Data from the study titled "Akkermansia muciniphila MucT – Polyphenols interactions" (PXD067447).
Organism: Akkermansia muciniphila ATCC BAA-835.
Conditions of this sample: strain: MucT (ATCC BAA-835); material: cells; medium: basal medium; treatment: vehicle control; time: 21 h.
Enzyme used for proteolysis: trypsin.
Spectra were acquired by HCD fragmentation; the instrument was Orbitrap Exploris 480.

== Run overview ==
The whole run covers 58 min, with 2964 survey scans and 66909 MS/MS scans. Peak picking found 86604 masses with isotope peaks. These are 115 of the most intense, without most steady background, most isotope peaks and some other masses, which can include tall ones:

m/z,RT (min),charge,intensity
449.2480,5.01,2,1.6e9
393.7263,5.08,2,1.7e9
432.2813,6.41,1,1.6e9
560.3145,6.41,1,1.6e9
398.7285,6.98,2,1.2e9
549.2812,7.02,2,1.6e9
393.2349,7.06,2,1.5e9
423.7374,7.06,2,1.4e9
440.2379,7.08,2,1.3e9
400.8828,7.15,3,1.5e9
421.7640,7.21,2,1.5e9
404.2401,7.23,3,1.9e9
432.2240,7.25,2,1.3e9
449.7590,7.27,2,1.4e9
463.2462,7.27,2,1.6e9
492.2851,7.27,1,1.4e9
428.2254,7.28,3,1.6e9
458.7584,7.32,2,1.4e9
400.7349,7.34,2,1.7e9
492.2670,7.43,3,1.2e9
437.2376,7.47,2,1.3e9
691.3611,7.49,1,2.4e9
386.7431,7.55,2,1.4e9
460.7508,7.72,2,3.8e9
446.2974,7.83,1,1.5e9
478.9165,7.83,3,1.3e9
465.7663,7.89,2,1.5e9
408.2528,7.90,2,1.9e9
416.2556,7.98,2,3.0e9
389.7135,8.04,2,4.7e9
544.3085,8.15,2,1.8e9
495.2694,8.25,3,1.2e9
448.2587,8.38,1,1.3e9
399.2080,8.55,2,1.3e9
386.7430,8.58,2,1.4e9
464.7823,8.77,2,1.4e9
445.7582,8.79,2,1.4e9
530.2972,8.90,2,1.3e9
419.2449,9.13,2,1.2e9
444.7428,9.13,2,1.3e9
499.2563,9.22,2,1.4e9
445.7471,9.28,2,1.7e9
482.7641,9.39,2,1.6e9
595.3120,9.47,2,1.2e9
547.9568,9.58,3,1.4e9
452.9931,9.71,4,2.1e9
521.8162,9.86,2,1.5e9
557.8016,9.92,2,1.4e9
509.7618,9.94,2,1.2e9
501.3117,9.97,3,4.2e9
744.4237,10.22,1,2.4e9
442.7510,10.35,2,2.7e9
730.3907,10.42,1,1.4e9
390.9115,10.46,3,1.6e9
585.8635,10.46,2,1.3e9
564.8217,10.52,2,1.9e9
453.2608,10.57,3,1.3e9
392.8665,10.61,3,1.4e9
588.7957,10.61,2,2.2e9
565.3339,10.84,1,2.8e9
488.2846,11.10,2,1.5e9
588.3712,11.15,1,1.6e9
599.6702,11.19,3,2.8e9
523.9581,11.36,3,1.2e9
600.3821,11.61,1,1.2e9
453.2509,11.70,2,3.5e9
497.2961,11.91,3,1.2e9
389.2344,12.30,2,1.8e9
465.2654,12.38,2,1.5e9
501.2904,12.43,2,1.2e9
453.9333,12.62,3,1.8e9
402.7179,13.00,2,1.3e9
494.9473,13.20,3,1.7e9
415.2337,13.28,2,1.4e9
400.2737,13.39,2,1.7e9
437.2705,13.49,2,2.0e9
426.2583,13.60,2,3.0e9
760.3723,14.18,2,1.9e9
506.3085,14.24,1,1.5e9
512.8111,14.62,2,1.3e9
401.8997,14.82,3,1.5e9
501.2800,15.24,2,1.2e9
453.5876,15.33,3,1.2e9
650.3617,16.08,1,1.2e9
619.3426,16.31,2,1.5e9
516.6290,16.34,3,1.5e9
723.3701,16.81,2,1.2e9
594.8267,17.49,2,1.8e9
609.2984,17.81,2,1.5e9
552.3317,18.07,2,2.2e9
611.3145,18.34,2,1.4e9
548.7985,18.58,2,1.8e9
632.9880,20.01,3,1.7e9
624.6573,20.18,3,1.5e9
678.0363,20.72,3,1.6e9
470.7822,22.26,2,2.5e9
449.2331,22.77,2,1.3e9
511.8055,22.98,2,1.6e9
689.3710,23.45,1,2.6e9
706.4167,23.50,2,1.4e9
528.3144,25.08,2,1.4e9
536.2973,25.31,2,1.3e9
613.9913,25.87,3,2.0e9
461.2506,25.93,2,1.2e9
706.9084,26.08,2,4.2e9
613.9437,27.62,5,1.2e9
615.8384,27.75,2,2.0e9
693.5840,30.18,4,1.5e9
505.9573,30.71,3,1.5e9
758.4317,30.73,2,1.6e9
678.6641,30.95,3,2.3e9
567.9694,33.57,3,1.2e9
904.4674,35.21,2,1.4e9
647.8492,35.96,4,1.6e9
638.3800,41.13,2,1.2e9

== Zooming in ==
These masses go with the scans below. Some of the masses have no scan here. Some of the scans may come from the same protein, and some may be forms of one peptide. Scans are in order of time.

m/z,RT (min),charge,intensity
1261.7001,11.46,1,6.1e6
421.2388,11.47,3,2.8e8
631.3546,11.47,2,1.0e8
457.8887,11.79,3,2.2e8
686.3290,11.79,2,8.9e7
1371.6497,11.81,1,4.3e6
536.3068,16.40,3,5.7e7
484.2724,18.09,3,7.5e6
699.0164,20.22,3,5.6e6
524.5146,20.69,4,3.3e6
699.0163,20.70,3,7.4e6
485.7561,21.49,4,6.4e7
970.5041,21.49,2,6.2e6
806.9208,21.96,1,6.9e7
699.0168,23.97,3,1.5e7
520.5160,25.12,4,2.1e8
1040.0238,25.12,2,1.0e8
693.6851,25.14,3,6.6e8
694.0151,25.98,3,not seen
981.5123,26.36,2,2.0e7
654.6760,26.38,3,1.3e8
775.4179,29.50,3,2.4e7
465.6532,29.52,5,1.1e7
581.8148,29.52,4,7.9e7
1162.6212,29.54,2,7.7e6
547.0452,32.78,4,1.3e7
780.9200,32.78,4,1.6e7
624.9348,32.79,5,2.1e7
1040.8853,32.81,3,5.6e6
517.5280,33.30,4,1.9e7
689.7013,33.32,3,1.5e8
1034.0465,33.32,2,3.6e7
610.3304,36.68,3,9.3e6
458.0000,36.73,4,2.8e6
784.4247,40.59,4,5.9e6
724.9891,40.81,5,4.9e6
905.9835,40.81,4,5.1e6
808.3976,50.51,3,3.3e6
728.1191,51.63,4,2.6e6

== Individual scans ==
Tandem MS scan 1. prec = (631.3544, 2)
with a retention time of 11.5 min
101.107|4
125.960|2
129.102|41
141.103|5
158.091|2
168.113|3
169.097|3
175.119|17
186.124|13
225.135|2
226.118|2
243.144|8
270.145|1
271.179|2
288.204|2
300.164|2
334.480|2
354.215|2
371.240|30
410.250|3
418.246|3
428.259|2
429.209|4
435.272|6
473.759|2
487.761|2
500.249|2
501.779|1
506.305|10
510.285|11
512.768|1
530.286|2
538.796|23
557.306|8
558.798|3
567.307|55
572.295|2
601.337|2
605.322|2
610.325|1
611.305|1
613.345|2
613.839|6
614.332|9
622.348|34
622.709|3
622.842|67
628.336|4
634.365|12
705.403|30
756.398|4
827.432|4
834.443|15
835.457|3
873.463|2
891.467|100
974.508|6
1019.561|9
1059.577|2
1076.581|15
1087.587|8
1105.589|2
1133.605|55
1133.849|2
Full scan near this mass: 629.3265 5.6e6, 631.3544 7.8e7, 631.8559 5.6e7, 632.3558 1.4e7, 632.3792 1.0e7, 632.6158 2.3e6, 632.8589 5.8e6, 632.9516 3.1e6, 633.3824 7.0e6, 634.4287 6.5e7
Matched peaks: 101.107 is a1 | 158.091 is y1-NH3 | 168.113 is b2-H2O | 169.097 is b2-NH3 | 175.119 is y1 | 186.124 is b2 | 225.135 is b3-H2O | 226.118 is b3-NH3 | 243.144 is b3 | 271.179 is y2-NH3 | 288.204 is y2 | 300.164 is int. GGKG | 354.215 is b4-NH3 | 371.240 is b4 | 410.250 is b5-H2O | 418.246 is y3-NH3 | 428.259 is b5 | 435.272 is y3 | 487.761 is b10++ | 506.305 is y4 | 510.285 is y9++ | 530.286 is y10-NH3++ | 538.796 is y10++ | 557.306 is b6 | 558.798 is y11-NH3++ | 567.307 is y11++ | 610.325 is b7-H2O | 622.348 is precursor-H2O++ | 622.842 is precursor-NH3++ | 628.336 is b7 | 634.365 is y5 | 705.403 is y6 | 756.398 is b8 | 827.432 is b9 | 834.443 is y7 | 873.463 is y8-H2O | 891.467 is y8 | 974.508 is b10 | 1019.561 is y9 | 1076.581 is y10 | 1087.587 is b11 | 1133.605 is y11
Possible sequences:
1) KGGKGEAQAFLR - confident
From: Redoxin domain protein (Amuc_0260, B2UMF4)

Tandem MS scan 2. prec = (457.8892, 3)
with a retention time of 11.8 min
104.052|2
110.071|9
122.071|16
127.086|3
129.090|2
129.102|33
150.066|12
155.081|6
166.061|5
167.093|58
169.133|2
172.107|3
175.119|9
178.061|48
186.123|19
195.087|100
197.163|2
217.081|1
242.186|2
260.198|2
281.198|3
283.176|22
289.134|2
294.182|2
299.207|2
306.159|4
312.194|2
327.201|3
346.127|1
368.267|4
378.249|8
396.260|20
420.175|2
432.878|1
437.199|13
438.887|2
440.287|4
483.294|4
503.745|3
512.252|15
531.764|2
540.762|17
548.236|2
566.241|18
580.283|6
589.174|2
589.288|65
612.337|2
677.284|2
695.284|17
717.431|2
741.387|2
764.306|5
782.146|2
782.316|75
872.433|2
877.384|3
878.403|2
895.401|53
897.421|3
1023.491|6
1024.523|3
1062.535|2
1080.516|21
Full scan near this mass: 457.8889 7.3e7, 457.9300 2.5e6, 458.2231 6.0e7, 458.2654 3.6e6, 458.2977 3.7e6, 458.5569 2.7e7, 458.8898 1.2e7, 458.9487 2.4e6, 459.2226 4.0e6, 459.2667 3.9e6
Matched peaks: 104.052 is imm. M | 110.071 is imm. H | 127.086 is int. PG-CO | 155.081 is int. PG | 167.093 is a2 | 175.119 is y1 | 186.123 is int. GK | 195.087 is b2 | 217.081 is int. SE | 242.186 is int. KL | 283.176 is int. PGK | 289.134 is y2-NH3 | 299.207 is int. GKL | 306.159 is y2 | 346.127 is int. SEE | 396.260 is int. PGKL | 420.175 is y3-NH3 | 437.199 is y3 | 483.294 is int. PGKLS | 512.252 is y8++ | 540.762 is y9++ | 548.236 is y4-H2O | 566.241 is y4 | 580.283 is y10-H2O++ | 589.288 is y10++ | 612.337 is int. PGKLSE | 695.284 is y5 | 764.306 is y6-H2O | 782.316 is y6 | 877.384 is y7-H2O | 895.401 is y7 | 1023.491 is y8 | 1080.516 is y9
Possible sequences:
1) GHPGKLSEEMMR - confident
From: Redoxin domain protein (Amuc_0260, B2UMF4)

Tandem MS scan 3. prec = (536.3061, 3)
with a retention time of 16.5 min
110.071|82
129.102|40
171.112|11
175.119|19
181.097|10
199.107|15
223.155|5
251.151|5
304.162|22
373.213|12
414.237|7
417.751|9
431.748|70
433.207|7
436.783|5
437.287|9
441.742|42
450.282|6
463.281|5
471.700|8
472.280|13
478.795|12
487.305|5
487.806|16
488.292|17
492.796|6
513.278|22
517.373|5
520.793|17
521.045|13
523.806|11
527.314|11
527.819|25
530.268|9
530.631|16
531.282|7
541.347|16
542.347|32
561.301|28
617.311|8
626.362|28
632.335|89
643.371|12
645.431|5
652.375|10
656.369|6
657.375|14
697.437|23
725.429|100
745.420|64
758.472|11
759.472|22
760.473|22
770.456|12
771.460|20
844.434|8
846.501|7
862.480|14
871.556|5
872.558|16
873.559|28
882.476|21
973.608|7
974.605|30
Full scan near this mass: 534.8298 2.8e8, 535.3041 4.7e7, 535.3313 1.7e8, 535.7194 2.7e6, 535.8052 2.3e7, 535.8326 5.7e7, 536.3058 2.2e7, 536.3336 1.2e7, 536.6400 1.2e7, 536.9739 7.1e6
Matched peaks: 110.071 is imm. H | 175.119 is y1 | 223.155 is int. HL-CO | 251.151 is int. HL | 304.162 is y2 | 373.213 is y6++ | 431.748 is b7++ | 433.207 is y3 | 441.742 is y7++ | 450.282 is int. HLAK | 488.292 is b8++ | 513.278 is b4 | 523.806 is b9++ | 530.631 is precursor-NH3+++ | 561.301 is y4 | 626.362 is b5 | 632.335 is y5 | 643.371 is b11-H2O++ | 652.375 is b11++ | 697.437 is a6 | 725.429 is b6 | 745.420 is y6 | 862.480 is b7 | 882.476 is y7
Possible sequences:
1) RINELVHLAKEER - confident
From: Ferritin (Amuc_1703, B2UM77)

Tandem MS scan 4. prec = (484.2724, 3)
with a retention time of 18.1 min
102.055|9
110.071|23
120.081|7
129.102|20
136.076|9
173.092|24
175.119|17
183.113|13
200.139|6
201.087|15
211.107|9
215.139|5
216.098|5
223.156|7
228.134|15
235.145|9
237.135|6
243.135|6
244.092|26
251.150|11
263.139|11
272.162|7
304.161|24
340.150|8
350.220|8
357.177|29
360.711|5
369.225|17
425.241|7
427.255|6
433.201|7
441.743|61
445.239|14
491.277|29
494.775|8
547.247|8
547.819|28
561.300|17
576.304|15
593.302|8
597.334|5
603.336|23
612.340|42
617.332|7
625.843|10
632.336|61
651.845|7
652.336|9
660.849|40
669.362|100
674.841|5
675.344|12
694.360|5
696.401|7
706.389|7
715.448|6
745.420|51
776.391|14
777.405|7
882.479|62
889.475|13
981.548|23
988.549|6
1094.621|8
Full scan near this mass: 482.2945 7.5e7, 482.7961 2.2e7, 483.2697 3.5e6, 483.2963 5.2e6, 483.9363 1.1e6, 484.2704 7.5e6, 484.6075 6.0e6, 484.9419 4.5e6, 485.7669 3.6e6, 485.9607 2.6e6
Against scan 3, the neutral mass is about 156.10 Da lighter. The peaks in common include that scan's y1, y2, y3, y4, y5, y6, y7 and y7++. Shifted by that mass: that scan's b4 to 357.177 (b3 here), b7 to 706.389 (b6 here).
Matched peaks: 102.055 is imm. E | 110.071 is imm. H | 175.119 is y1 | 200.139 is a2 | 211.107 is b2-NH3 | 215.139 is int. EL-CO | 216.098 is int. NE-CO | 223.156 is int. HL-CO | 228.134 is b2 | 237.135 is int. VH | 243.135 is int. EL | 244.092 is int. NE | 251.150 is int. HL | 304.161 is y2 | 340.150 is b3-NH3 | 350.220 is int. LVH | 357.177 is b3 | 433.201 is y3 | 441.743 is y7++ | 491.277 is y8++ | 547.819 is y9++ | 561.300 is y4 | 603.336 is y10-H2O++ | 612.340 is y10++ | 632.336 is y5 | 660.849 is y11-NH3++ | 669.362 is y11++ | 706.389 is b6 | 745.420 is y6 | 882.479 is y7 | 981.548 is y8 | 1094.621 is y9
Possible sequences:
1) INELVHLAKEER - confident
From: Ferritin (Amuc_1703, B2UM77)
Probably mixed in: AEVYVLTKEEGGR [z=3] - 201.087 is b2 | 547.247 is y5 | 675.344 is y6 | 776.391 is y7 | 889.475 is y8

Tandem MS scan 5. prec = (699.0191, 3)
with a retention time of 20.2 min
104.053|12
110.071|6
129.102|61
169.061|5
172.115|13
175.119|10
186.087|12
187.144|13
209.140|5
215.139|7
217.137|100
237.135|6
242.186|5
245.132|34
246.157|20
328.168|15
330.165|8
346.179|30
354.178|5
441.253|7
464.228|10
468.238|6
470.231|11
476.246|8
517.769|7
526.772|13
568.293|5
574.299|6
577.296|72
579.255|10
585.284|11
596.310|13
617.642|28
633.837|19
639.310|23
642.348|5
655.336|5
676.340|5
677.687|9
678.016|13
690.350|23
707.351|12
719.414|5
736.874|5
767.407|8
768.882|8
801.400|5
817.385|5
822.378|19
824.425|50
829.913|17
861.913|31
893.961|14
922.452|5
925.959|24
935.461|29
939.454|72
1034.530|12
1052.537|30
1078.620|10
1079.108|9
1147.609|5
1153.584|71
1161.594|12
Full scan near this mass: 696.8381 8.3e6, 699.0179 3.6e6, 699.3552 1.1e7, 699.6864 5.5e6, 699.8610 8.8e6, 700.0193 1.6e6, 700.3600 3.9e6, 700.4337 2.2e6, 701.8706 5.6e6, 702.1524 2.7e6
Matched peaks: 104.053 is imm. M | 175.119 is y1 | 217.137 is a2 | 245.132 is b2 | 246.157 is y2 | 354.178 is y6++ | 464.228 is y4 | 468.238 is y8++ | 517.769 is y9++ | 579.255 is y5 | 617.642 is y17+++ | 639.310 is y11-NH3++ | 655.336 is y18+++ | 676.340 is y12++ | 677.687 is precursor-CH4SO+++ | 678.016 is precursor-CH4SO+++ iso1 | 707.351 is y6 | 768.882 is y14++ | 801.400 is b8 | 822.378 is y7 | 829.913 is y16-CH4SO++ | 861.913 is y16++ | 893.961 is y17-CH4SO++ | 925.959 is y17++ | 935.461 is y8 | 1034.530 is y9 | 1147.609 is y10
Possible sequences:
1) MIKGEGQGM[+15.9949]LVLDKDMSAR - confident
From: Ferritin (Amuc_1703, B2UM77)

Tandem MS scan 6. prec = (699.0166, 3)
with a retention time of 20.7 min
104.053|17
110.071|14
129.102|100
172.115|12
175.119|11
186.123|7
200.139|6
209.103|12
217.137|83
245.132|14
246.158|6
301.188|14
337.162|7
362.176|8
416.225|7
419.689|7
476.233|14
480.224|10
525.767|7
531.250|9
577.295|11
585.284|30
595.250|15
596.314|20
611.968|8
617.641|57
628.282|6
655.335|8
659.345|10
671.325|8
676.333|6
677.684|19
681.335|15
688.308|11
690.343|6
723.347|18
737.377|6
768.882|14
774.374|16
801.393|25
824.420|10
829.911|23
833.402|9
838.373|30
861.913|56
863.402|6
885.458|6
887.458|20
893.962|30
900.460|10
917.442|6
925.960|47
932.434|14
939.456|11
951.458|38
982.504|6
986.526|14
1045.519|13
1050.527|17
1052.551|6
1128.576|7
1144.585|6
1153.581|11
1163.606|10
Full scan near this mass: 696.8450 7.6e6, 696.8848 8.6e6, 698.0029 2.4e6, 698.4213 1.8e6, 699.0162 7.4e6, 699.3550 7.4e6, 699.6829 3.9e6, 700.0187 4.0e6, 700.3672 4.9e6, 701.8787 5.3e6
The same precursor as scan 5. A modification may sit on another residue here, which would move the fragments between the two sites. Shared peaks include that scan's b8, y1, y2, y14++, y16++, y17++, y17+++ and y18+++.
Matched peaks: 104.053 is imm. M | 175.119 is y1 | 186.123 is int. KG | 217.137 is a2 | 245.132 is b2 | 246.158 is y2 | 362.176 is y6++ | 416.225 is y4-CH4SO | 419.689 is y7++ | 476.233 is y8++ | 480.224 is y4 | 525.767 is y9++ | 531.250 is y5-CH4SO | 595.250 is y5 | 617.641 is y17+++ | 655.335 is y18+++ | 659.345 is y6-CH4SO | 677.684 is precursor-CH4SO+++ | 723.347 is y6 | 768.882 is y14++ | 774.374 is y7-CH4SO | 801.393 is b8 | 829.911 is y16-CH4SO++ | 833.402 is y15++ | 838.373 is y7 | 861.913 is y16++ | 887.458 is y8-CH4SO | 893.962 is y17-CH4SO++ | 917.442 is y17-NH3++ | 925.960 is y17++ | 932.434 is b9 | 951.458 is y8 | 982.504 is y18++ | 986.526 is y9-CH4SO | 1045.519 is b10 | 1050.527 is y9 | 1144.585 is b11 | 1163.606 is y10
Possible sequences:
1) MIKGEGQGMLVLDKDM[+15.9949]SAR - confident
From: Ferritin (Amuc_1703, B2UM77)

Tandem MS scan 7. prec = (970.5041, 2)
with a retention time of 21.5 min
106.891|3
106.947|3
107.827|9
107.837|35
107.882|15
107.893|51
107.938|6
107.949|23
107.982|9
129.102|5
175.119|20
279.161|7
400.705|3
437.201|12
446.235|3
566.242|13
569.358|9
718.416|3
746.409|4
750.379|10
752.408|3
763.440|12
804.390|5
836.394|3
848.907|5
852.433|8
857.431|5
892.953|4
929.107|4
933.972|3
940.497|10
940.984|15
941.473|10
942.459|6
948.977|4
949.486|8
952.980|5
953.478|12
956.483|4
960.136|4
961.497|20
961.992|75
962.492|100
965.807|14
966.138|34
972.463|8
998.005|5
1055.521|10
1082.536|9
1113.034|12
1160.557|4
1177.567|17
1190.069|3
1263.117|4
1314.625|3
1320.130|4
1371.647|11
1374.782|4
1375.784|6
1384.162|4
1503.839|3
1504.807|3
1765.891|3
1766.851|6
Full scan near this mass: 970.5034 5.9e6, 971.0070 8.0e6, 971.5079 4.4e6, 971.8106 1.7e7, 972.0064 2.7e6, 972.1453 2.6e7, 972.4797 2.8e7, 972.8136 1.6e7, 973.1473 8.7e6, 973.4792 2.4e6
Relative to scan 2, this peptide measures about 568.35 Da heavier. The peaks in common include that scan's y1, y3 and y4. Moved by the same mass: scan 2's b2 to 763.440 (b6 here).
Matched peaks: 175.119 is y1 | 437.201 is y3 | 566.242 is y4 | 569.358 is b4 | 746.409 is b6-NH3 | 752.408 is b13++ | 763.440 is b6 | 848.907 is y14-NH3++ | 857.431 is y14++ | 961.497 is precursor-H2O++ | 961.992 is precursor-NH3++ | 962.492 is precursor-NH3++ iso1 | 1160.557 is y10-NH3 | 1177.567 is y10 | 1314.625 is y11 | 1371.647 is y12 | 1374.782 is b12 | 1375.784 is b12 iso1 | 1765.891 is b15
Possible sequences:
1) LIWRGHPGKLSEEMMR - fairly confident
From: Redoxin domain protein (Amuc_0260, B2UMF4)

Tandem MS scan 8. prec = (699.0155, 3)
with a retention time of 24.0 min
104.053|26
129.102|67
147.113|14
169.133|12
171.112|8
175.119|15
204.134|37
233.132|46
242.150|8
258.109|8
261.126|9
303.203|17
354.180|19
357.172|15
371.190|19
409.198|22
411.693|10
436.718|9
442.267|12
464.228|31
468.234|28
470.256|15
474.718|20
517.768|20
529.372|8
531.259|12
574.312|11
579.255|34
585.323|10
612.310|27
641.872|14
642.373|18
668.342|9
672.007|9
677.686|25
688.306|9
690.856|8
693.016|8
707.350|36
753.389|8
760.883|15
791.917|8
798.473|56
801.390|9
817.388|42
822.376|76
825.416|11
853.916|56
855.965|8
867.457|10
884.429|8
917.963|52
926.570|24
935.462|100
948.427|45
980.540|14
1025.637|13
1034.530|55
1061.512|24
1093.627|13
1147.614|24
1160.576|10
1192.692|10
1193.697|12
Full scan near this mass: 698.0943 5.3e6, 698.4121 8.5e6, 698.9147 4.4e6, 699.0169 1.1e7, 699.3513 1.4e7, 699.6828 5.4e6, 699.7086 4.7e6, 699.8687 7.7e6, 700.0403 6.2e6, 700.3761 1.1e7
The same precursor as scan 5, but 4 min later. A modification may sit on another residue here, which would move the fragments between the two sites. Shared peaks include that scan's y6, y6++, y7, y8, y8++, y9, y9++ and y10.
Matched peaks: 104.053 is imm. M | 175.119 is y1 | 233.132 is a2 | 261.126 is b2 | 354.180 is y6++ | 409.198 is b8++ | 411.693 is y7++ | 464.228 is y4 | 468.234 is y8++ | 474.718 is b9++ | 517.768 is y9++ | 531.259 is b10++ | 574.312 is y10++ | 579.255 is y5 | 612.310 is y17+++ | 668.342 is y12++ | 677.686 is precursor-CH4SO+++ | 693.016 is precursor-H2O+++ | 707.350 is y6 | 753.389 is b8-CH4SO | 760.883 is y14++ | 817.388 is b8 | 822.376 is y7 | 853.916 is y16++ | 884.429 is b9-CH4SO | 917.963 is y17++ | 935.462 is y8 | 948.427 is b9 | 1034.530 is y9 | 1061.512 is b10 | 1147.614 is y10 | 1160.576 is b11
Possible sequences:
1) M[+15.9949]IKGEGQGMLVLDKDMSAR - confident
From: Ferritin (Amuc_1703, B2UM77)
Probably mixed in: IGAEVKPGDILVGK [z=2] - 147.113 is y1 | 171.112 is b2 | 204.134 is y2 | 242.150 is b3 | 303.203 is y3 | 371.190 is b4 | 529.372 is y5 | 798.473 is y8 | 867.457 is b9 | 926.570 is y9 | 980.540 is b10 | 1025.637 is y10 | 1093.627 is b11 | 1192.692 is b12

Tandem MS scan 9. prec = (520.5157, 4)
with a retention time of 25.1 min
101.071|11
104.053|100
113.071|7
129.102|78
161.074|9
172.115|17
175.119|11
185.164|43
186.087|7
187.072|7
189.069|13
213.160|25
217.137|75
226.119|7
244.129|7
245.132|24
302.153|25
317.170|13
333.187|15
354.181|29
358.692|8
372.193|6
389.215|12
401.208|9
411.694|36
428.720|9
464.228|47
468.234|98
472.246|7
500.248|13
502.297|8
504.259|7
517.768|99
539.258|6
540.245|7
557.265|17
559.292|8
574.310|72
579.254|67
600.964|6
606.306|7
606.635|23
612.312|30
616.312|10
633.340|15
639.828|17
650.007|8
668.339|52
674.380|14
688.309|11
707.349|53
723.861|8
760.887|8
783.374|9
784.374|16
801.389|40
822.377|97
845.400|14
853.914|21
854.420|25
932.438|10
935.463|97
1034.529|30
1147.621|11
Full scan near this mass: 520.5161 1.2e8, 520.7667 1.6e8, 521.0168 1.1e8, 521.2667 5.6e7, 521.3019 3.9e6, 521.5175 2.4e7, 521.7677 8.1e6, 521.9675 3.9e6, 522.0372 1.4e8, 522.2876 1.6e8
Relative to scan 8, the neutral mass is about 15.99 Da lighter. Shared peaks include that scan's y9, y9++, y10, y10++, y12++, y14++, y16++ and y17+++. Shifted by that mass: scan 8's b2 to 245.132, b8 to 801.389, b9 to 932.438.
Matched peaks: 101.071 is imm. Q | 104.053 is imm. M | 161.074 is int. GM-CO | 175.119 is y1 | 185.164 is int. LV-CO | 186.087 is int. GQ | 187.072 is int. GE | 189.069 is int. GM | 213.160 is int. LV | 217.137 is a2 | 244.129 is int. DK | 245.132 is b2 | 302.153 is int. GML | 333.187 is y3 | 354.181 is y6++ | 411.694 is y7++ | 464.228 is y4 | 468.234 is y8++ | 517.768 is y9++ | 559.292 is b5 | 574.310 is y10++ | 579.254 is y5 | 612.312 is y17+++ | 616.312 is b6 | 639.828 is y11++ | 650.007 is y18+++ | 668.339 is y12++ | 707.349 is y6 | 723.861 is y13-NH3++ | 760.887 is y14++ | 783.374 is b8-H2O | 784.374 is b8-NH3 | 801.389 is b8 | 822.377 is y7 | 845.400 is y16-NH3++ | 853.914 is y16++ | 854.420 is y16++ iso1 | 932.438 is b9 | 935.463 is y8 | 1034.529 is y9 | 1147.621 is y10
Possible sequences:
1) MIKGEGQGMLVLDKDMSAR - confident
From: Ferritin (Amuc_1703, B2UM77)

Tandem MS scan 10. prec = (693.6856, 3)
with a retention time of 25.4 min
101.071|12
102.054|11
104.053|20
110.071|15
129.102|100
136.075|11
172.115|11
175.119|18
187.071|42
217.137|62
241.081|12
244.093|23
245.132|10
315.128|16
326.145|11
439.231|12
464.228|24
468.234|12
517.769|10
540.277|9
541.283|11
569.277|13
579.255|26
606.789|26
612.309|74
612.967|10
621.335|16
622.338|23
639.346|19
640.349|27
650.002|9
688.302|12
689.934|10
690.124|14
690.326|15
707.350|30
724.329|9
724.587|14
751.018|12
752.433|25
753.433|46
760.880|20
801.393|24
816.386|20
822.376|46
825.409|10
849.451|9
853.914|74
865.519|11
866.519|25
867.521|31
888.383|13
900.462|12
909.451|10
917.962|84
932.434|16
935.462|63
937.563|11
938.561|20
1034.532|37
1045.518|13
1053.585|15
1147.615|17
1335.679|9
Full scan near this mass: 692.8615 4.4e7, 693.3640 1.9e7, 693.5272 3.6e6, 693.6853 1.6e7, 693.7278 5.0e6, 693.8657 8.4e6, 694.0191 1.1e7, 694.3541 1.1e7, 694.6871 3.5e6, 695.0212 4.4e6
The same neutral mass as scan 9, at another charge and at about the same time. Recurring here: scan 9's y8++, y9, y9++, y10, y14++, y16++, y17+++ and y18+++.
Matched peaks: 101.071 is imm. Q | 102.054 is imm. E | 104.053 is imm. M | 175.119 is y1 | 187.071 is int. GE | 217.137 is a2 | 244.093 is int. GEG | 245.132 is b2 | 315.128 is int. EGQ | 464.228 is y4 | 468.234 is y8++ | 517.769 is y9++ | 541.283 is b5-H2O | 579.255 is y5 | 612.309 is y17+++ | 650.002 is y18+++ | 690.326 is y6-NH3 | 707.350 is y6 | 760.880 is y14++ | 801.393 is b8 | 822.376 is y7 | 825.409 is y15++ | 853.914 is y16++ | 909.451 is y17-NH3++ | 917.962 is y17++ | 932.434 is b9 | 935.462 is y8 | 1034.532 is y9 | 1045.518 is b10 | 1147.615 is y10 | 1335.679 is y12
Possible sequences:
1) MIKGEGQGMLVLDKDMSAR - confident
From: Ferritin (Amuc_1703, B2UM77)
Probably mixed in: TSHITVILADQEG [z=2] - 326.145 is b3 | 439.231 is b4 | 540.277 is b5 | 639.346 is b6 | 752.433 is b7 | 865.519 is b8

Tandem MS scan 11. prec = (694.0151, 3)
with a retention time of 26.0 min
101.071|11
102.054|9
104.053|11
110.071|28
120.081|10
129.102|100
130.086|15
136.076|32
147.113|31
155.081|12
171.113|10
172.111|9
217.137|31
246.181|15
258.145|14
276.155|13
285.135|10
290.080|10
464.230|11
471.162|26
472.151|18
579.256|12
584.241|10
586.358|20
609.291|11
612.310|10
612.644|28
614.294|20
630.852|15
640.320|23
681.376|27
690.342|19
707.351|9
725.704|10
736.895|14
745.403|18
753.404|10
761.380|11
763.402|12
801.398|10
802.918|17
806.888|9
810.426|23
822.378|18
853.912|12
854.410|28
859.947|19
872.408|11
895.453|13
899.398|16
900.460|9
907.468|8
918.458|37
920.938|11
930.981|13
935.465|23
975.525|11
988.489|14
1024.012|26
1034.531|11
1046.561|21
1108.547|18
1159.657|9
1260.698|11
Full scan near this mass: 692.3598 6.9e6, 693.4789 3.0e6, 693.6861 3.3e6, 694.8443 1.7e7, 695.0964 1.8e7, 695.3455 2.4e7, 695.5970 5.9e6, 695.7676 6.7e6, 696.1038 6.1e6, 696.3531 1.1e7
Compared with scan 10, the neutral mass is about 0.99 Da heavier. Recurring here: that scan's y4, y5, y6, y7, y8 and y9. Shifted by that mass, divided by the ion's charge: that scan's y14++ to 761.380, y16++ to 854.410, y17++ to 918.458, y17+++ to 612.644.
Matched peaks: 102.054 is imm. E | 104.053 is imm. M | 217.137 is a2 | 464.230 is y4 | 579.256 is y5 | 612.644 is y17+++ | 707.351 is y6 | 761.380 is y14++ | 822.378 is y7 | 854.410 is y16++ | 918.458 is y17++ | 935.465 is y8 | 1034.531 is y9
Possible sequences:
1) MIKGEGQ[+0.9840]GMLVLDKDMSAR - tentative
From: Ferritin (Amuc_1703, B2UM77), if the peptide is right

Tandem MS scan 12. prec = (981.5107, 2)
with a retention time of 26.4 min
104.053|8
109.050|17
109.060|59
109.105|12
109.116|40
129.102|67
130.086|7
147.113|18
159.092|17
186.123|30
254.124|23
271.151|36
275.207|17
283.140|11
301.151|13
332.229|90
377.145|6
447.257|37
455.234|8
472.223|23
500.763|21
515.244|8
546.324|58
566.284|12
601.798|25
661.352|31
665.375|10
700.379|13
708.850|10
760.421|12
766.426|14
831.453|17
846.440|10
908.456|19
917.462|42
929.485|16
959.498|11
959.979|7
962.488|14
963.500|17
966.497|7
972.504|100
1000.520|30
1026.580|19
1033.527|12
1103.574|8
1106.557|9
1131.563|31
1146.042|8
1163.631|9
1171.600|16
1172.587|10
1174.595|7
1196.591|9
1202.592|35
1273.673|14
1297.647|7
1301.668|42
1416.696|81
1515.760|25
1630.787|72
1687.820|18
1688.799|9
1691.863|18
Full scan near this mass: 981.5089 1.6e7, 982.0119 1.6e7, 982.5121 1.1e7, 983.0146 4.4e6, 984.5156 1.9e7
Matched peaks: 104.053 is imm. M | 129.102 is y1-H2O | 130.086 is y1-NH3 | 147.113 is y1 | 186.123 is int. GK | 254.124 is b2-NH3 | 271.151 is b2 | 275.207 is y2 | 301.151 is int. DGK | 332.229 is y3 | 447.257 is y4 | 455.234 is b4 | 500.763 is b9++ | 546.324 is y5 | 566.284 is b10++ | 601.798 is b11++ | 661.352 is y6 | 665.375 is b6 | 708.850 is b13++ | 760.421 is y7 | 766.426 is b7 | 831.453 is y8 | 846.440 is y16++ | 908.456 is b17++ | 929.485 is b8 | 962.488 is y9 | 972.504 is precursor-H2O++ | 1000.520 is b9 | 1033.527 is y10 | 1131.563 is b10 | 1174.595 is a11 | 1196.591 is y11 | 1202.592 is b11 | 1273.673 is a12 | 1297.647 is y12 | 1301.668 is b12 | 1416.696 is b13 | 1515.760 is b14 | 1630.787 is b15 | 1687.820 is b16 | 1691.863 is y16
Possible sequences:
1) NRPSPLTYAMAVDVDGKK - confident
From: Redoxin domain protein (Amuc_0260, B2UMF4)

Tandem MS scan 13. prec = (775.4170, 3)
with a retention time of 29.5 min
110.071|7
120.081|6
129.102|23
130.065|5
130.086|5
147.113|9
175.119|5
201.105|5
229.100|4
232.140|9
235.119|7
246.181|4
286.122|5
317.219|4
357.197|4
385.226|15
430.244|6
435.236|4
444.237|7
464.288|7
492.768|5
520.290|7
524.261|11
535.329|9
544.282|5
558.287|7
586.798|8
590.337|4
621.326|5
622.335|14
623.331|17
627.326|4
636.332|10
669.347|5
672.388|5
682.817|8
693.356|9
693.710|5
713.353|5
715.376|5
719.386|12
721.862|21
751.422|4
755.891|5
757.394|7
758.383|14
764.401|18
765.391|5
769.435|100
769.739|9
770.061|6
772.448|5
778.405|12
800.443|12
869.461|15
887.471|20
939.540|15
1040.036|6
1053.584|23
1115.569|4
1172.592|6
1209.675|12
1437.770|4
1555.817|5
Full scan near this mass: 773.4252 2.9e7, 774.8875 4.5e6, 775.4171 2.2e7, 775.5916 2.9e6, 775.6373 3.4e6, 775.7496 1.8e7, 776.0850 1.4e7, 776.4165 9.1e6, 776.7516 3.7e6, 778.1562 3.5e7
Matched peaks: 110.071 is imm. H | 120.081 is imm. F | 129.102 is y1-H2O | 130.086 is y1-NH3 | 147.113 is y1 | 201.105 is int. PM-CO | 229.100 is int. PM | 235.119 is int. PH | 246.181 is y2 | 286.122 is int. PMG | 317.219 is y3 | 385.226 is y7++ | 435.236 is b7-H2O++ | 444.237 is b7++ | 464.288 is y4 | 492.768 is b8++ | 524.261 is int. PHAFA | 535.329 is y5 | 558.287 is b9++ | 586.798 is b10++ | 623.331 is int. PHAFAV | 627.326 is b11-H2O++ | 636.332 is b11++ | 669.347 is b5-H2O | 672.388 is y6 | 693.356 is b12++ | 713.353 is b13-NH3++ | 719.386 is y14++ | 721.862 is b13++ | 769.435 is y7 | 769.739 is precursor-NH3+++ | 772.448 is a6 | 778.405 is b14++ | 800.443 is b6 | 869.461 is b7-H2O | 887.471 is b7 | 939.540 is y9 | 1040.036 is b19++ | 1053.584 is y10 | 1115.569 is b9 | 1172.592 is b10 | 1209.675 is y12 | 1437.770 is y14 | 1555.817 is b14
Possible sequences:
1) TRDKWLSPMGVNGIPHAFAVK - confident
From: Redoxin domain protein (Amuc_0260, B2UMF4)

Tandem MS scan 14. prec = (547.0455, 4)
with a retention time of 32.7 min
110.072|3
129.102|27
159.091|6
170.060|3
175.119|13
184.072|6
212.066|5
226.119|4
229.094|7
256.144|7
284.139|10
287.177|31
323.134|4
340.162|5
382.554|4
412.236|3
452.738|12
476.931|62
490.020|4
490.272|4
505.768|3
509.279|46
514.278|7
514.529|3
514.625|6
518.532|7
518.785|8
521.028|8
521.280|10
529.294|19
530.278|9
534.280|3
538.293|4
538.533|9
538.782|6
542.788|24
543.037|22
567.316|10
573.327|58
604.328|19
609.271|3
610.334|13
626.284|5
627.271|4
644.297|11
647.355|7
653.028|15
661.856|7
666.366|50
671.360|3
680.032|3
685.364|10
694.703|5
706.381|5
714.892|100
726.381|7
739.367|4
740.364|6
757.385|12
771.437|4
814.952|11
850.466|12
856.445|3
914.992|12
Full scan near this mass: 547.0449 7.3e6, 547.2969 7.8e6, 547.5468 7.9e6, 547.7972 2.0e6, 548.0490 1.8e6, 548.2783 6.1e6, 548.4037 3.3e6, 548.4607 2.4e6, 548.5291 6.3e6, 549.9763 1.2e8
Matched peaks: 159.091 is imm. W | 175.119 is y1 | 212.066 is b2-NH3 | 229.094 is b2 | 256.144 is int. PW-CO | 284.139 is int. PW | 287.177 is y4++ | 340.162 is b3-NH3 | 382.554 is y9+++ | 412.236 is int. PWK | 452.738 is y7++ | 476.931 is y11+++ | 490.020 is y16++++ | 490.272 is y16++++ iso1 | 509.279 is y8++ | 514.625 is y12+++ | 518.532 is y17++++ | 518.785 is y17++++ iso1 | 542.788 is precursor-NH3++++ | 543.037 is precursor-NH3++++ iso1 | 567.316 is y14+++ | 573.327 is y9++ | 610.334 is y15+++ | 626.284 is b6-H2O | 627.271 is b6-NH3 | 644.297 is b6 | 653.028 is y16+++ | 666.366 is y10++ | 685.364 is y5-NH3 | 706.381 is y11-NH3++ | 714.892 is y11++ | 739.367 is b7-H2O | 740.364 is b7-NH3 | 757.385 is b7 | 771.437 is y12++ | 814.952 is y13++ | 850.466 is y14++ | 914.992 is y15++
Possible sequences:
1) NNKEASLPWKLMAELRER - confident
From: Redoxin domain protein (Amuc_0260, B2UMF4)

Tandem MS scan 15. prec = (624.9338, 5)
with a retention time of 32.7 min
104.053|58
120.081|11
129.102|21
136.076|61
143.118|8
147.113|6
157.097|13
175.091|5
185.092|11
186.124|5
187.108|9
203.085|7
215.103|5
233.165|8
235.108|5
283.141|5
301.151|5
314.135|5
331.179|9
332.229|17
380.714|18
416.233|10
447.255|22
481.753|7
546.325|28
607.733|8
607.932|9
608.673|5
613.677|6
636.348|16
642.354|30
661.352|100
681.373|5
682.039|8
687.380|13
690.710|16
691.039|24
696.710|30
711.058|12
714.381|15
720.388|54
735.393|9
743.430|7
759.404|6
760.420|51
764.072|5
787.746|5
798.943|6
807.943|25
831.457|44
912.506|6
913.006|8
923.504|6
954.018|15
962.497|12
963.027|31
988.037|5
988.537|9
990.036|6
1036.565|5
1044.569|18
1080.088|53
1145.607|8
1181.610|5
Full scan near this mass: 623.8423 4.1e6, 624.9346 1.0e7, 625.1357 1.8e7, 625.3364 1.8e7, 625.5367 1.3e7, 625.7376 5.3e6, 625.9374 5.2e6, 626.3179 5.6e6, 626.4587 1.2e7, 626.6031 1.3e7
Compared with scan 12, the neutral mass is about 1158.63 Da heavier. Recurring here: scan 12's y1, y3, y4, y5, y6, y7, y8 and y9. Shifted by that mass, divided by the ion's charge: that scan's b9++ to 1080.088 (b19++ here), b10++ to 1145.607 (b20++ here).
Matched peaks: 104.053 is imm. M | 120.081 is imm. F | 129.102 is y1-H2O | 136.076 is imm. Y | 147.113 is y1 | 157.097 is a2 | 175.091 is int. AM-CO | 185.092 is b2 | 186.124 is int. GK | 187.108 is int. VD-CO | 203.085 is int. AM | 215.103 is int. VD | 235.108 is int. YA | 301.151 is int. DGK | 314.135 is b3 | 331.179 is y6++ | 332.229 is y3 | 380.714 is y7++ | 416.233 is y8++ | 447.255 is y4 | 481.753 is y9++ | 546.325 is y5 | 608.673 is b16+++ | 661.352 is y6 | 696.710 is b18+++ | 720.388 is b19+++ | 760.420 is y7 | 764.072 is b20+++ | 787.746 is b21+++ | 831.457 is y8 | 912.506 is b16++ | 913.006 is b16++ iso1 | 954.018 is b17-H2O++ | 962.497 is y9 | 963.027 is b17++ | 1044.569 is b18++ | 1080.088 is b19++ | 1145.607 is b20++
Possible sequences:
1) SPESLKEFLKNRPSPLTYAMAVDVDGKK - confident
From: Redoxin domain protein (Amuc_0260, B2UMF4)

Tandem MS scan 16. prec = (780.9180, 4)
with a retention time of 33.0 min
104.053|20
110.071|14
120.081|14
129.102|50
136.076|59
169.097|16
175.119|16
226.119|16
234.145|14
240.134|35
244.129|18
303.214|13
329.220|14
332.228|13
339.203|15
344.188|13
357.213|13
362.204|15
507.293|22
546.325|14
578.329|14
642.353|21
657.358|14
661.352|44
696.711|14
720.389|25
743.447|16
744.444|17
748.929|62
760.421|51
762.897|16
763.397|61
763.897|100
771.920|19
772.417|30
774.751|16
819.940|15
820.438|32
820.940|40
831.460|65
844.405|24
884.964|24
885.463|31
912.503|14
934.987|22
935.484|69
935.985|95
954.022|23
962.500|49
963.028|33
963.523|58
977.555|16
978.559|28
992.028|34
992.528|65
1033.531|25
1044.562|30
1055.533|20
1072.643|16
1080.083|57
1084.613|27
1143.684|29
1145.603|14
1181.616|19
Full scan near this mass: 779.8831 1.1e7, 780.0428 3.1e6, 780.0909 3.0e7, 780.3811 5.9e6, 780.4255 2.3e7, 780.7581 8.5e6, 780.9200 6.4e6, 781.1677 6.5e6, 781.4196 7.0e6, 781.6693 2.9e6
The same neutral mass as scan 15, in a different charge state and at about the same time. Recurring here: scan 15's b19+++, b20++, y3, y5, y6, y7, y8 and y9.
Matched peaks: 104.053 is imm. M | 120.081 is imm. F | 129.102 is y1-H2O | 136.076 is imm. Y | 329.220 is int. SLK | 332.228 is y3 | 546.325 is y5 | 642.353 is b6 | 661.352 is y6 | 696.711 is b18+++ | 720.389 is b19+++ | 760.421 is y7 | 831.460 is y8 | 912.503 is b16++ | 954.022 is b17-H2O++ | 962.500 is y9 | 963.028 is b17++ | 963.523 is b17++ iso1 | 1033.531 is y10 | 1044.562 is b18++ | 1080.083 is b19++ | 1145.603 is b20++
Possible sequences:
1) SPESLKEFLKNRPSPLTYAMAVDVDGKK - fairly confident
From: Redoxin domain protein (Amuc_0260, B2UMF4)
Probably mixed in: VGSILTELPDSFTPHPTLEKR [z=3] - 175.119 is y1 | 244.129 is b3 | 303.214 is y2 | 357.213 is b4 | 743.447 is y6 | 977.555 is y8

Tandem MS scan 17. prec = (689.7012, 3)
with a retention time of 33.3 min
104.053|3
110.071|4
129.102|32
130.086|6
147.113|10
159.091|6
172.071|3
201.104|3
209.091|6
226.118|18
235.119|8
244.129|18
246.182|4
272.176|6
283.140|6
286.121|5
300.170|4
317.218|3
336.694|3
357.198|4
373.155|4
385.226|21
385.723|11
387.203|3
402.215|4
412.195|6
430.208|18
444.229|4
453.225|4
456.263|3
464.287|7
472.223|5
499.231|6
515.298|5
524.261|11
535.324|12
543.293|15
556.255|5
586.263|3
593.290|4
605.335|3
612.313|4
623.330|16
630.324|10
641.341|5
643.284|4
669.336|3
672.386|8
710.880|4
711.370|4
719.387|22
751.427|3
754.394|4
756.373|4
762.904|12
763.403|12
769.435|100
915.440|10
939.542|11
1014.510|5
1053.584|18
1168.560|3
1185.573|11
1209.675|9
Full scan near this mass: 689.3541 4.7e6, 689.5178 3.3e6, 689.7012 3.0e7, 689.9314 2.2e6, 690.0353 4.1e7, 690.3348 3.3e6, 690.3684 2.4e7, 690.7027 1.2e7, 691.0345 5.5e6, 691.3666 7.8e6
Against scan 13, this peptide measures about 257.15 Da lighter. Recurring here: that scan's y4, y5, y6, y7, y9, y10, y12 and y14++. Moved by the same mass, divided by the ion's charge: that scan's b6 to 543.293 (b4 here), b7 to 630.324 (b5 here), b10 to 915.440 (b8 here), b13++ to 593.290 (b11++ here).
Matched peaks: 104.053 is imm. M | 110.071 is imm. H | 129.102 is y1-H2O | 130.086 is y1-NH3 | 147.113 is y1 | 159.091 is imm. W | 172.071 is int. NG | 226.118 is b2-H2O | 235.119 is int. PH | 244.129 is b2 | 246.182 is y2 | 272.176 is int. WL-CO | 286.121 is int. PMG | 300.170 is int. WL | 317.218 is y3 | 336.694 is y6++ | 373.155 is int. SPMG | 387.203 is int. WLS | 402.215 is a3 | 412.195 is b3-H2O | 430.208 is b3 | 453.225 is int. PHAF | 464.287 is y4 | 499.231 is int. PMGVN | 515.298 is a4 | 524.261 is int. PHAFA | 535.324 is y5 | 543.293 is b4 | 556.255 is int. PMGVNG | 593.290 is b11++ | 605.335 is y12++ | 612.313 is b5-H2O | 623.330 is int. PHAFAV | 630.324 is b5 | 672.386 is y6 | 710.880 is y14-NH3++ | 719.387 is y14++ | 754.394 is y15-NH3++ | 762.904 is y15++ | 763.403 is y15++ iso1 | 769.435 is y7 | 915.440 is b8 | 939.542 is y9 | 1014.510 is b9 | 1053.584 is y10 | 1185.573 is b11 | 1209.675 is y12
Possible sequences:
1) DKWLSPMGVNGIPHAFAVK - confident
From: Redoxin domain protein (Amuc_0260, B2UMF4)

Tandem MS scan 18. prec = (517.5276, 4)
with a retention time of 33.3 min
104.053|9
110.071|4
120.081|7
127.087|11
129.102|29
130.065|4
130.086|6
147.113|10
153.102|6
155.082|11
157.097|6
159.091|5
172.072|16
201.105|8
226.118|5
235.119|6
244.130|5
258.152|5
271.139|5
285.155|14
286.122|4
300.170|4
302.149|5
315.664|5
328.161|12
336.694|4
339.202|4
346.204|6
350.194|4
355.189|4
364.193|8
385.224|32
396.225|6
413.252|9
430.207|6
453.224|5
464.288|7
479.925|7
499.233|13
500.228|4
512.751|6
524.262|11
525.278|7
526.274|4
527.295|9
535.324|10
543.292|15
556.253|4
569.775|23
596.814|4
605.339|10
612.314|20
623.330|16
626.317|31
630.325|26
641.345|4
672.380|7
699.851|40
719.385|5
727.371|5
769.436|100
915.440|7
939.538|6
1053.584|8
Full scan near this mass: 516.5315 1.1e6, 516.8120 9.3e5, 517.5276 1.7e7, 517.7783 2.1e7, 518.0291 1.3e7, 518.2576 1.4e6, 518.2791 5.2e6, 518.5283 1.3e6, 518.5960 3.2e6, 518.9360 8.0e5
Same neutral mass as scan 17, at another charge and at about the same time. Recurring here: that scan's y5, y6, y6++, y7, y9, y10, y12++ and y14++.
Matched peaks: 104.053 is imm. M | 110.071 is imm. H | 120.081 is imm. F | 129.102 is y1-H2O | 130.086 is y1-NH3 | 147.113 is y1 | 157.097 is int. GV | 159.091 is imm. W | 172.072 is int. NG | 226.118 is b2-H2O | 235.119 is int. PH | 244.130 is b2 | 271.139 is int. GVN | 285.155 is int. NGI | 286.122 is int. PMG | 300.170 is int. WL | 315.664 is b5++ | 328.161 is int. GVNG | 336.694 is y6++ | 355.189 is b6-H2O++ | 364.193 is b6++ | 385.224 is y7++ | 430.207 is b3 | 453.224 is int. PHAF | 464.288 is y4 | 479.925 is y14+++ | 499.233 is int. PMGVN | 524.262 is int. PHAFA | 525.278 is b4-H2O | 527.295 is y10++ | 535.324 is y5 | 543.292 is b4 | 556.253 is int. PMGVNG | 605.339 is y12++ | 612.314 is b5-H2O | 623.330 is int. PHAFAV | 630.325 is b5 | 672.380 is y6 | 719.385 is y14++ | 727.371 is b6 | 769.436 is y7 | 915.440 is b8 | 939.538 is y9 | 1053.584 is y10
Possible sequences:
1) DKWLSPMGVNGIPHAFAVK - confident
From: Redoxin domain protein (Amuc_0260, B2UMF4)

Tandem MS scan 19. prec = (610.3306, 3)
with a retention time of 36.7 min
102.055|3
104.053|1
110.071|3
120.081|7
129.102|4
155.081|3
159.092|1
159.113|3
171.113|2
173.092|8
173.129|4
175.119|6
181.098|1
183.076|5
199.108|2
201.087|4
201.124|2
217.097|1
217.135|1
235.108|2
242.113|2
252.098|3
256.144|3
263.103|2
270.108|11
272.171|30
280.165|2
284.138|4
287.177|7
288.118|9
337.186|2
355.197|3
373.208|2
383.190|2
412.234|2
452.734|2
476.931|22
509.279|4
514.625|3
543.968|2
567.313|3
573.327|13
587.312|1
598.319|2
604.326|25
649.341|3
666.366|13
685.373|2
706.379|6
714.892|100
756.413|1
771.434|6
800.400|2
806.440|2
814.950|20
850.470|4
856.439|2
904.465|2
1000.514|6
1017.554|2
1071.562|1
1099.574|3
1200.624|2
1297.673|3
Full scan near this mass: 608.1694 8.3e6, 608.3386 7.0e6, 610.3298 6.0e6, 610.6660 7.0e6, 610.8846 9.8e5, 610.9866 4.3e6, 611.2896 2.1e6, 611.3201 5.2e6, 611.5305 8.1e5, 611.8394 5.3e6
Against scan 14, this peptide measures about 356.18 Da lighter. The peaks in common include that scan's y9++, y10++, y11++, y12++, y12+++, y13++, y14++ and y14+++. Moved by the same mass: scan 14's b6 to 288.118 (b3 here).
Matched peaks: 102.055 is a1 | 104.053 is imm. M | 159.092 is imm. W | 173.092 is a2 | 173.129 is int. SL-CO | 175.119 is y1 | 183.076 is b2-H2O | 201.087 is b2 | 201.124 is int. SL | 256.144 is int. PW-CO | 270.108 is b3-H2O | 284.138 is int. PW | 287.177 is y4++ | 288.118 is b3 | 383.190 is b4-H2O | 412.234 is int. PWK | 452.734 is y7++ | 509.279 is y8++ | 514.625 is y12+++ | 567.313 is y14+++ | 573.327 is y9++ | 604.326 is precursor-H2O+++ | 666.366 is y10++ | 706.379 is y11-NH3++ | 714.892 is y11++ | 771.434 is y12++ | 806.440 is y13-NH3++ | 814.950 is y13++ | 850.470 is y14++ | 904.465 is y7 | 1017.554 is y8
Possible sequences:
1) EASLPWKLMAELRER - confident
From: Redoxin domain protein (Amuc_0260, B2UMF4)

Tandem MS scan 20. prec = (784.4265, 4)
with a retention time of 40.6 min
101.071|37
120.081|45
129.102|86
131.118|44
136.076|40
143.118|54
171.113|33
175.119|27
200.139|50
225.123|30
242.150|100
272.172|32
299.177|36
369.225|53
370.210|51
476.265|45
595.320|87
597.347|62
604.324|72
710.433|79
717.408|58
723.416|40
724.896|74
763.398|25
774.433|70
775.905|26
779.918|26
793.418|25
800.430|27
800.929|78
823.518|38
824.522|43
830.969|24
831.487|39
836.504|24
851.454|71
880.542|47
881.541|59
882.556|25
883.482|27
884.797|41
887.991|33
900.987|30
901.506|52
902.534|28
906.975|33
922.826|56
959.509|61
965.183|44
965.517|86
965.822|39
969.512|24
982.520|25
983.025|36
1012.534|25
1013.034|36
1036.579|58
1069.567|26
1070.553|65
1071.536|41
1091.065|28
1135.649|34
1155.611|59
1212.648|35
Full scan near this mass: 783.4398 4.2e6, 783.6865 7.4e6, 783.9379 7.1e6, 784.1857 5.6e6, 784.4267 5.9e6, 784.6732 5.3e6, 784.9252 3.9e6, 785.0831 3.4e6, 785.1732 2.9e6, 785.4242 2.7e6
Matched peaks: 101.071 is imm. Q | 120.081 is imm. F | 175.119 is y1 | 225.123 is b2-NH3 | 242.150 is b2 | 272.172 is y2 | 369.225 is y3 | 370.210 is b3 | 595.320 is y5 | 723.416 is y6 | 724.896 is y13++ | 774.433 is y14++ | 779.918 is precursor-H2O++++ | 830.969 is y15++ | 836.504 is y7 | 884.797 is y24+++ | 887.991 is y16++ | 922.826 is b25+++ | 965.183 is y26+++ | 965.517 is y26+++ iso1 | 1036.579 is y9 | 1135.649 is y10
Possible sequences:
1) LQQLSGNKESFQNLVNQAVAEIKPEPPR - fairly confident
From: Redoxin domain protein (Amuc_0260, B2UMF4)
Probably mixed in: RIQQALLGLDSDESVKKNSFAILQGLMR [z=4] - 476.265 is y4 | 597.347 is b5 | 604.324 is y5 | 710.433 is b6 | 717.408 is y6 | 823.518 is b7 | 880.542 is b8

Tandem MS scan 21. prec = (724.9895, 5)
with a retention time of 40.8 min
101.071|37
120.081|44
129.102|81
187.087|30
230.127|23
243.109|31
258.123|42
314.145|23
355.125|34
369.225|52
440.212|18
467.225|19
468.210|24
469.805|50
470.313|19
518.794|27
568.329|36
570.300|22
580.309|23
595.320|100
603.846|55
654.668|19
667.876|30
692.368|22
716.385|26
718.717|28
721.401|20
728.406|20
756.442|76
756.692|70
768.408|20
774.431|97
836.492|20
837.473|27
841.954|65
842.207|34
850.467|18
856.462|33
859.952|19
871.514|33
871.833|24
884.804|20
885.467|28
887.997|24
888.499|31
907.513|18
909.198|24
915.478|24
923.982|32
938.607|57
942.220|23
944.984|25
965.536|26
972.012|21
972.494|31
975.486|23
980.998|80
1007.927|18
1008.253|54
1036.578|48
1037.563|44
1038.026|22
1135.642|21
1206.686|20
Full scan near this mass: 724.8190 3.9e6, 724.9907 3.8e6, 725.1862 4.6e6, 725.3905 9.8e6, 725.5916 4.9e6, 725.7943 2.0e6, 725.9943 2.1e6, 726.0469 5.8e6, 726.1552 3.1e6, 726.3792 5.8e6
Compared with scan 20, the neutral mass is about 486.23 Da heavier. Recurring here: scan 20's y3, y5, y7, y9, y10, y14++, y16++ and y24+++. Shifted by that mass: scan 20's b3 to 856.462 (b7 here).
Matched peaks: 101.071 is imm. Q | 120.081 is imm. F | 230.127 is a2 | 243.109 is int. QN | 258.123 is b2 | 314.145 is int. NQA | 369.225 is y3 | 518.794 is y9++ | 568.329 is y10++ | 595.320 is y5 | 603.846 is y11++ | 667.876 is y12++ | 716.385 is y13-NH3++ | 728.406 is b6 | 774.431 is y14++ | 836.492 is y7 | 856.462 is b7 | 859.952 is b15++ | 884.804 is y24+++ | 887.997 is y16++ | 888.499 is y16++ iso1 | 923.982 is b16++ | 965.536 is y8 | 972.494 is b17-NH3++ | 980.998 is b17++ | 1036.578 is y9 | 1135.642 is y10 | 1206.686 is y11
Possible sequences:
1) AWTKLQQLSGNKESFQNLVNQAVAEIKPEPPR - confident
From: Redoxin domain protein (Amuc_0260, B2UMF4)

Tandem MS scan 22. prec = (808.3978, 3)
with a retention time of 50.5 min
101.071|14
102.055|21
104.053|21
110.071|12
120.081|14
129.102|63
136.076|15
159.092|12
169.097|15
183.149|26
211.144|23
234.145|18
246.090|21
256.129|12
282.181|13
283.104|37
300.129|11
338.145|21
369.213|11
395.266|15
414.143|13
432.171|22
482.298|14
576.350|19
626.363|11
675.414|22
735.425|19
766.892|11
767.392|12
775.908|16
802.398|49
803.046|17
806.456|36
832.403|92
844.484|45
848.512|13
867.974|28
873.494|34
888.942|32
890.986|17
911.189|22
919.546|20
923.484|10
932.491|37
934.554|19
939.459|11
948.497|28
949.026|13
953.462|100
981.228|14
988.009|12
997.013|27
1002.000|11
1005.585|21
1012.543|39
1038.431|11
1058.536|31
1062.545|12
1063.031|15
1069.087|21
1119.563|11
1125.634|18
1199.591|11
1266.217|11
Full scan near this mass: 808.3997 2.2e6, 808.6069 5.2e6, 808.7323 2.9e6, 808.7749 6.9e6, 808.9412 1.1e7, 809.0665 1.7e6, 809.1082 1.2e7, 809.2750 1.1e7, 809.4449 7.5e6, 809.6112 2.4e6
Matched peaks: 101.071 is a1 | 102.055 is imm. E | 104.053 is imm. M | 129.102 is y1-H2O | 234.145 is y2 | 283.104 is b3-NH3 | 300.129 is b3 | 414.143 is b4-NH3 | 735.425 is y7 | 767.392 is y14-NH3++ | 775.908 is y14++ | 802.398 is precursor-H2O+++ | 848.512 is y8 | 867.974 is y16++ | 919.546 is y9 | 923.484 is y17-H2O++ | 932.491 is y17++ | 988.009 is y18-H2O++ | 997.013 is y18++ | 1062.545 is y19++ | 1119.563 is y20++
Possible sequences:
1) QGNMEEALQDMEKALSLTSISK - fairly confident
From: Redoxin domain protein (Amuc_0260, B2UMF4)

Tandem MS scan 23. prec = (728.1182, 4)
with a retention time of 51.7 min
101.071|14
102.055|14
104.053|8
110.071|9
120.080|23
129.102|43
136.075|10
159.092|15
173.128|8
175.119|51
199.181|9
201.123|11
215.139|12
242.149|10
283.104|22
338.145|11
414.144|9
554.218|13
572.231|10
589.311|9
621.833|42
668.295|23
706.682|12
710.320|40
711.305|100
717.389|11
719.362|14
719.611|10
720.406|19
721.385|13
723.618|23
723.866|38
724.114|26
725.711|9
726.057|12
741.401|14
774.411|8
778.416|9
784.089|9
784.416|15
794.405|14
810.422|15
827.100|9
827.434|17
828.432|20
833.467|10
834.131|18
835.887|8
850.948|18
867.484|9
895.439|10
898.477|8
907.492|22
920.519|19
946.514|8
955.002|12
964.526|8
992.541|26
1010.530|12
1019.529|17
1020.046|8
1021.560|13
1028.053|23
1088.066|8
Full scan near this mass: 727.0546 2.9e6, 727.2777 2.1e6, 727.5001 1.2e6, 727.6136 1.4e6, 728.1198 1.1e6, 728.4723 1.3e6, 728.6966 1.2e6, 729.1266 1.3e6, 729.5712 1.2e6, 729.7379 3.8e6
Matched peaks: 101.071 is a1 | 102.055 is imm. E | 104.053 is imm. M | 129.102 is y1-H2O | 159.092 is imm. W | 283.104 is b3-NH3 | 414.144 is b4-NH3 | 717.389 is y19+++ | 720.406 is y6 | 723.618 is precursor-H2O++++ | 723.866 is precursor-NH3++++ | 724.114 is precursor-NH3++++ iso1 | 784.089 is y21+++ | 784.416 is y21+++ iso1 | 827.100 is y22+++ | 827.434 is y22+++ iso1 | 835.887 is b15-H2O++ | 920.519 is y8 | 955.002 is y17++ | 1010.530 is y18-NH3++ | 1021.560 is y9
Possible sequences:
1) QGNMEEALQDMEKALSLTSISKAWTK - fairly confident
From: Redoxin domain protein (Amuc_0260, B2UMF4)

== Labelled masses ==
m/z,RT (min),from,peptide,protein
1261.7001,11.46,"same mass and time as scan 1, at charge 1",KGGKGEAQAFLR,Redoxin domain protein (B2UMF4)
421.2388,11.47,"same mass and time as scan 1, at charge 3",KGGKGEAQAFLR,Redoxin domain protein (B2UMF4)
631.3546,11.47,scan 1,KGGKGEAQAFLR,Redoxin domain protein (B2UMF4)
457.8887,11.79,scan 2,GHPGKLSEEMMR,Redoxin domain protein (B2UMF4)
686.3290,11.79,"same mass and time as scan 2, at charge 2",GHPGKLSEEMMR,Redoxin domain protein (B2UMF4)
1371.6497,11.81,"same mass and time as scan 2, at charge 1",GHPGKLSEEMMR,Redoxin domain protein (B2UMF4)
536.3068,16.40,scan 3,RINELVHLAKEER,Ferritin (B2UM77)
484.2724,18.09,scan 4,INELVHLAKEER,Ferritin (B2UM77)
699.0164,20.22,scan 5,MIKGEGQGM[+15.9949]LVLDKDMSAR,Ferritin (B2UM77)
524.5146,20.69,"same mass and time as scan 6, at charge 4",MIKGEGQGMLVLDKDM[+15.9949]SAR,Ferritin (B2UM77)
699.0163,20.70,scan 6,MIKGEGQGMLVLDKDM[+15.9949]SAR,Ferritin (B2UM77)
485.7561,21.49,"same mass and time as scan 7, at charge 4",LIWRGHPGKLSEEMMR,Redoxin domain protein (B2UMF4)
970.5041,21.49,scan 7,LIWRGHPGKLSEEMMR,Redoxin domain protein (B2UMF4)
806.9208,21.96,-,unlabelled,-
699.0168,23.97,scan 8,M[+15.9949]IKGEGQGMLVLDKDMSAR,Ferritin (B2UM77)
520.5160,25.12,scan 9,MIKGEGQGMLVLDKDMSAR,Ferritin (B2UM77)
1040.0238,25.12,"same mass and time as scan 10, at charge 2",MIKGEGQGMLVLDKDMSAR,Ferritin (B2UM77)
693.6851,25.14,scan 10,MIKGEGQGMLVLDKDMSAR,Ferritin (B2UM77)
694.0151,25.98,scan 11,MIKGEGQ[+0.9840]GMLVLDKDMSAR (uncertain),"Ferritin (B2UM77), if the peptide is right"
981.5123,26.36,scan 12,NRPSPLTYAMAVDVDGKK,Redoxin domain protein (B2UMF4)
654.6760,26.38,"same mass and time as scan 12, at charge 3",NRPSPLTYAMAVDVDGKK,Redoxin domain protein (B2UMF4)
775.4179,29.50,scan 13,TRDKWLSPMGVNGIPHAFAVK,Redoxin domain protein (B2UMF4)
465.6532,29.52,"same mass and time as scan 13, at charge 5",TRDKWLSPMGVNGIPHAFAVK,Redoxin domain protein (B2UMF4)
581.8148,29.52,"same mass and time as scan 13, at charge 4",TRDKWLSPMGVNGIPHAFAVK,Redoxin domain protein (B2UMF4)
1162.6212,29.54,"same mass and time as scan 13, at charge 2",TRDKWLSPMGVNGIPHAFAVK,Redoxin domain protein (B2UMF4)
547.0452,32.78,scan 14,NNKEASLPWKLMAELRER,Redoxin domain protein (B2UMF4)
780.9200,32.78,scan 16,SPESLKEFLKNRPSPLTYAMAVDVDGKK,Redoxin domain protein (B2UMF4)
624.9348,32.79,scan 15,SPESLKEFLKNRPSPLTYAMAVDVDGKK,Redoxin domain protein (B2UMF4)
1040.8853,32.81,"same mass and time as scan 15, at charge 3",SPESLKEFLKNRPSPLTYAMAVDVDGKK,Redoxin domain protein (B2UMF4)
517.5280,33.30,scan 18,DKWLSPMGVNGIPHAFAVK,Redoxin domain protein (B2UMF4)
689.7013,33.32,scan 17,DKWLSPMGVNGIPHAFAVK,Redoxin domain protein (B2UMF4)
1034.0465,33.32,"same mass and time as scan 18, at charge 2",DKWLSPMGVNGIPHAFAVK,Redoxin domain protein (B2UMF4)
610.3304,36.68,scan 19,EASLPWKLMAELRER,Redoxin domain protein (B2UMF4)
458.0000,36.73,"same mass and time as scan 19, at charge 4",EASLPWKLMAELRER,Redoxin domain protein (B2UMF4)
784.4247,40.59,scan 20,LQQLSGNKESFQNLVNQAVAEIKPEPPR,Redoxin domain protein (B2UMF4)
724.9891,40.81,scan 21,AWTKLQQLSGNKESFQNLVNQAVAEIKPEPPR,Redoxin domain protein (B2UMF4)
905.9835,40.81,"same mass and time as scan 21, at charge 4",AWTKLQQLSGNKESFQNLVNQAVAEIKPEPPR,Redoxin domain protein (B2UMF4)
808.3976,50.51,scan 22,QGNMEEALQDMEKALSLTSISK,Redoxin domain protein (B2UMF4)
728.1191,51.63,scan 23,QGNMEEALQDMEKALSLTSISKAWTK,Redoxin domain protein (B2UMF4)

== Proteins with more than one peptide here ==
- Scans 1, 2, 7, 12, 13, 14, 15, 16, 17, 18, 19, 20, 21, 22 and 23: 13 peptides of Redoxin domain protein (Amuc_0260, B2UMF4). These scans cover residues 113-161, 165-180, 220-231 and 319-390 of its 730 residues.
- Scans 3, 4, 5, 6, 8, 9 and 10: 3 peptides of Ferritin (Amuc_1703, B2UM77). These scans cover residues 95-107 and 138-156 of its 164 residues. Scan 11 may belong here too.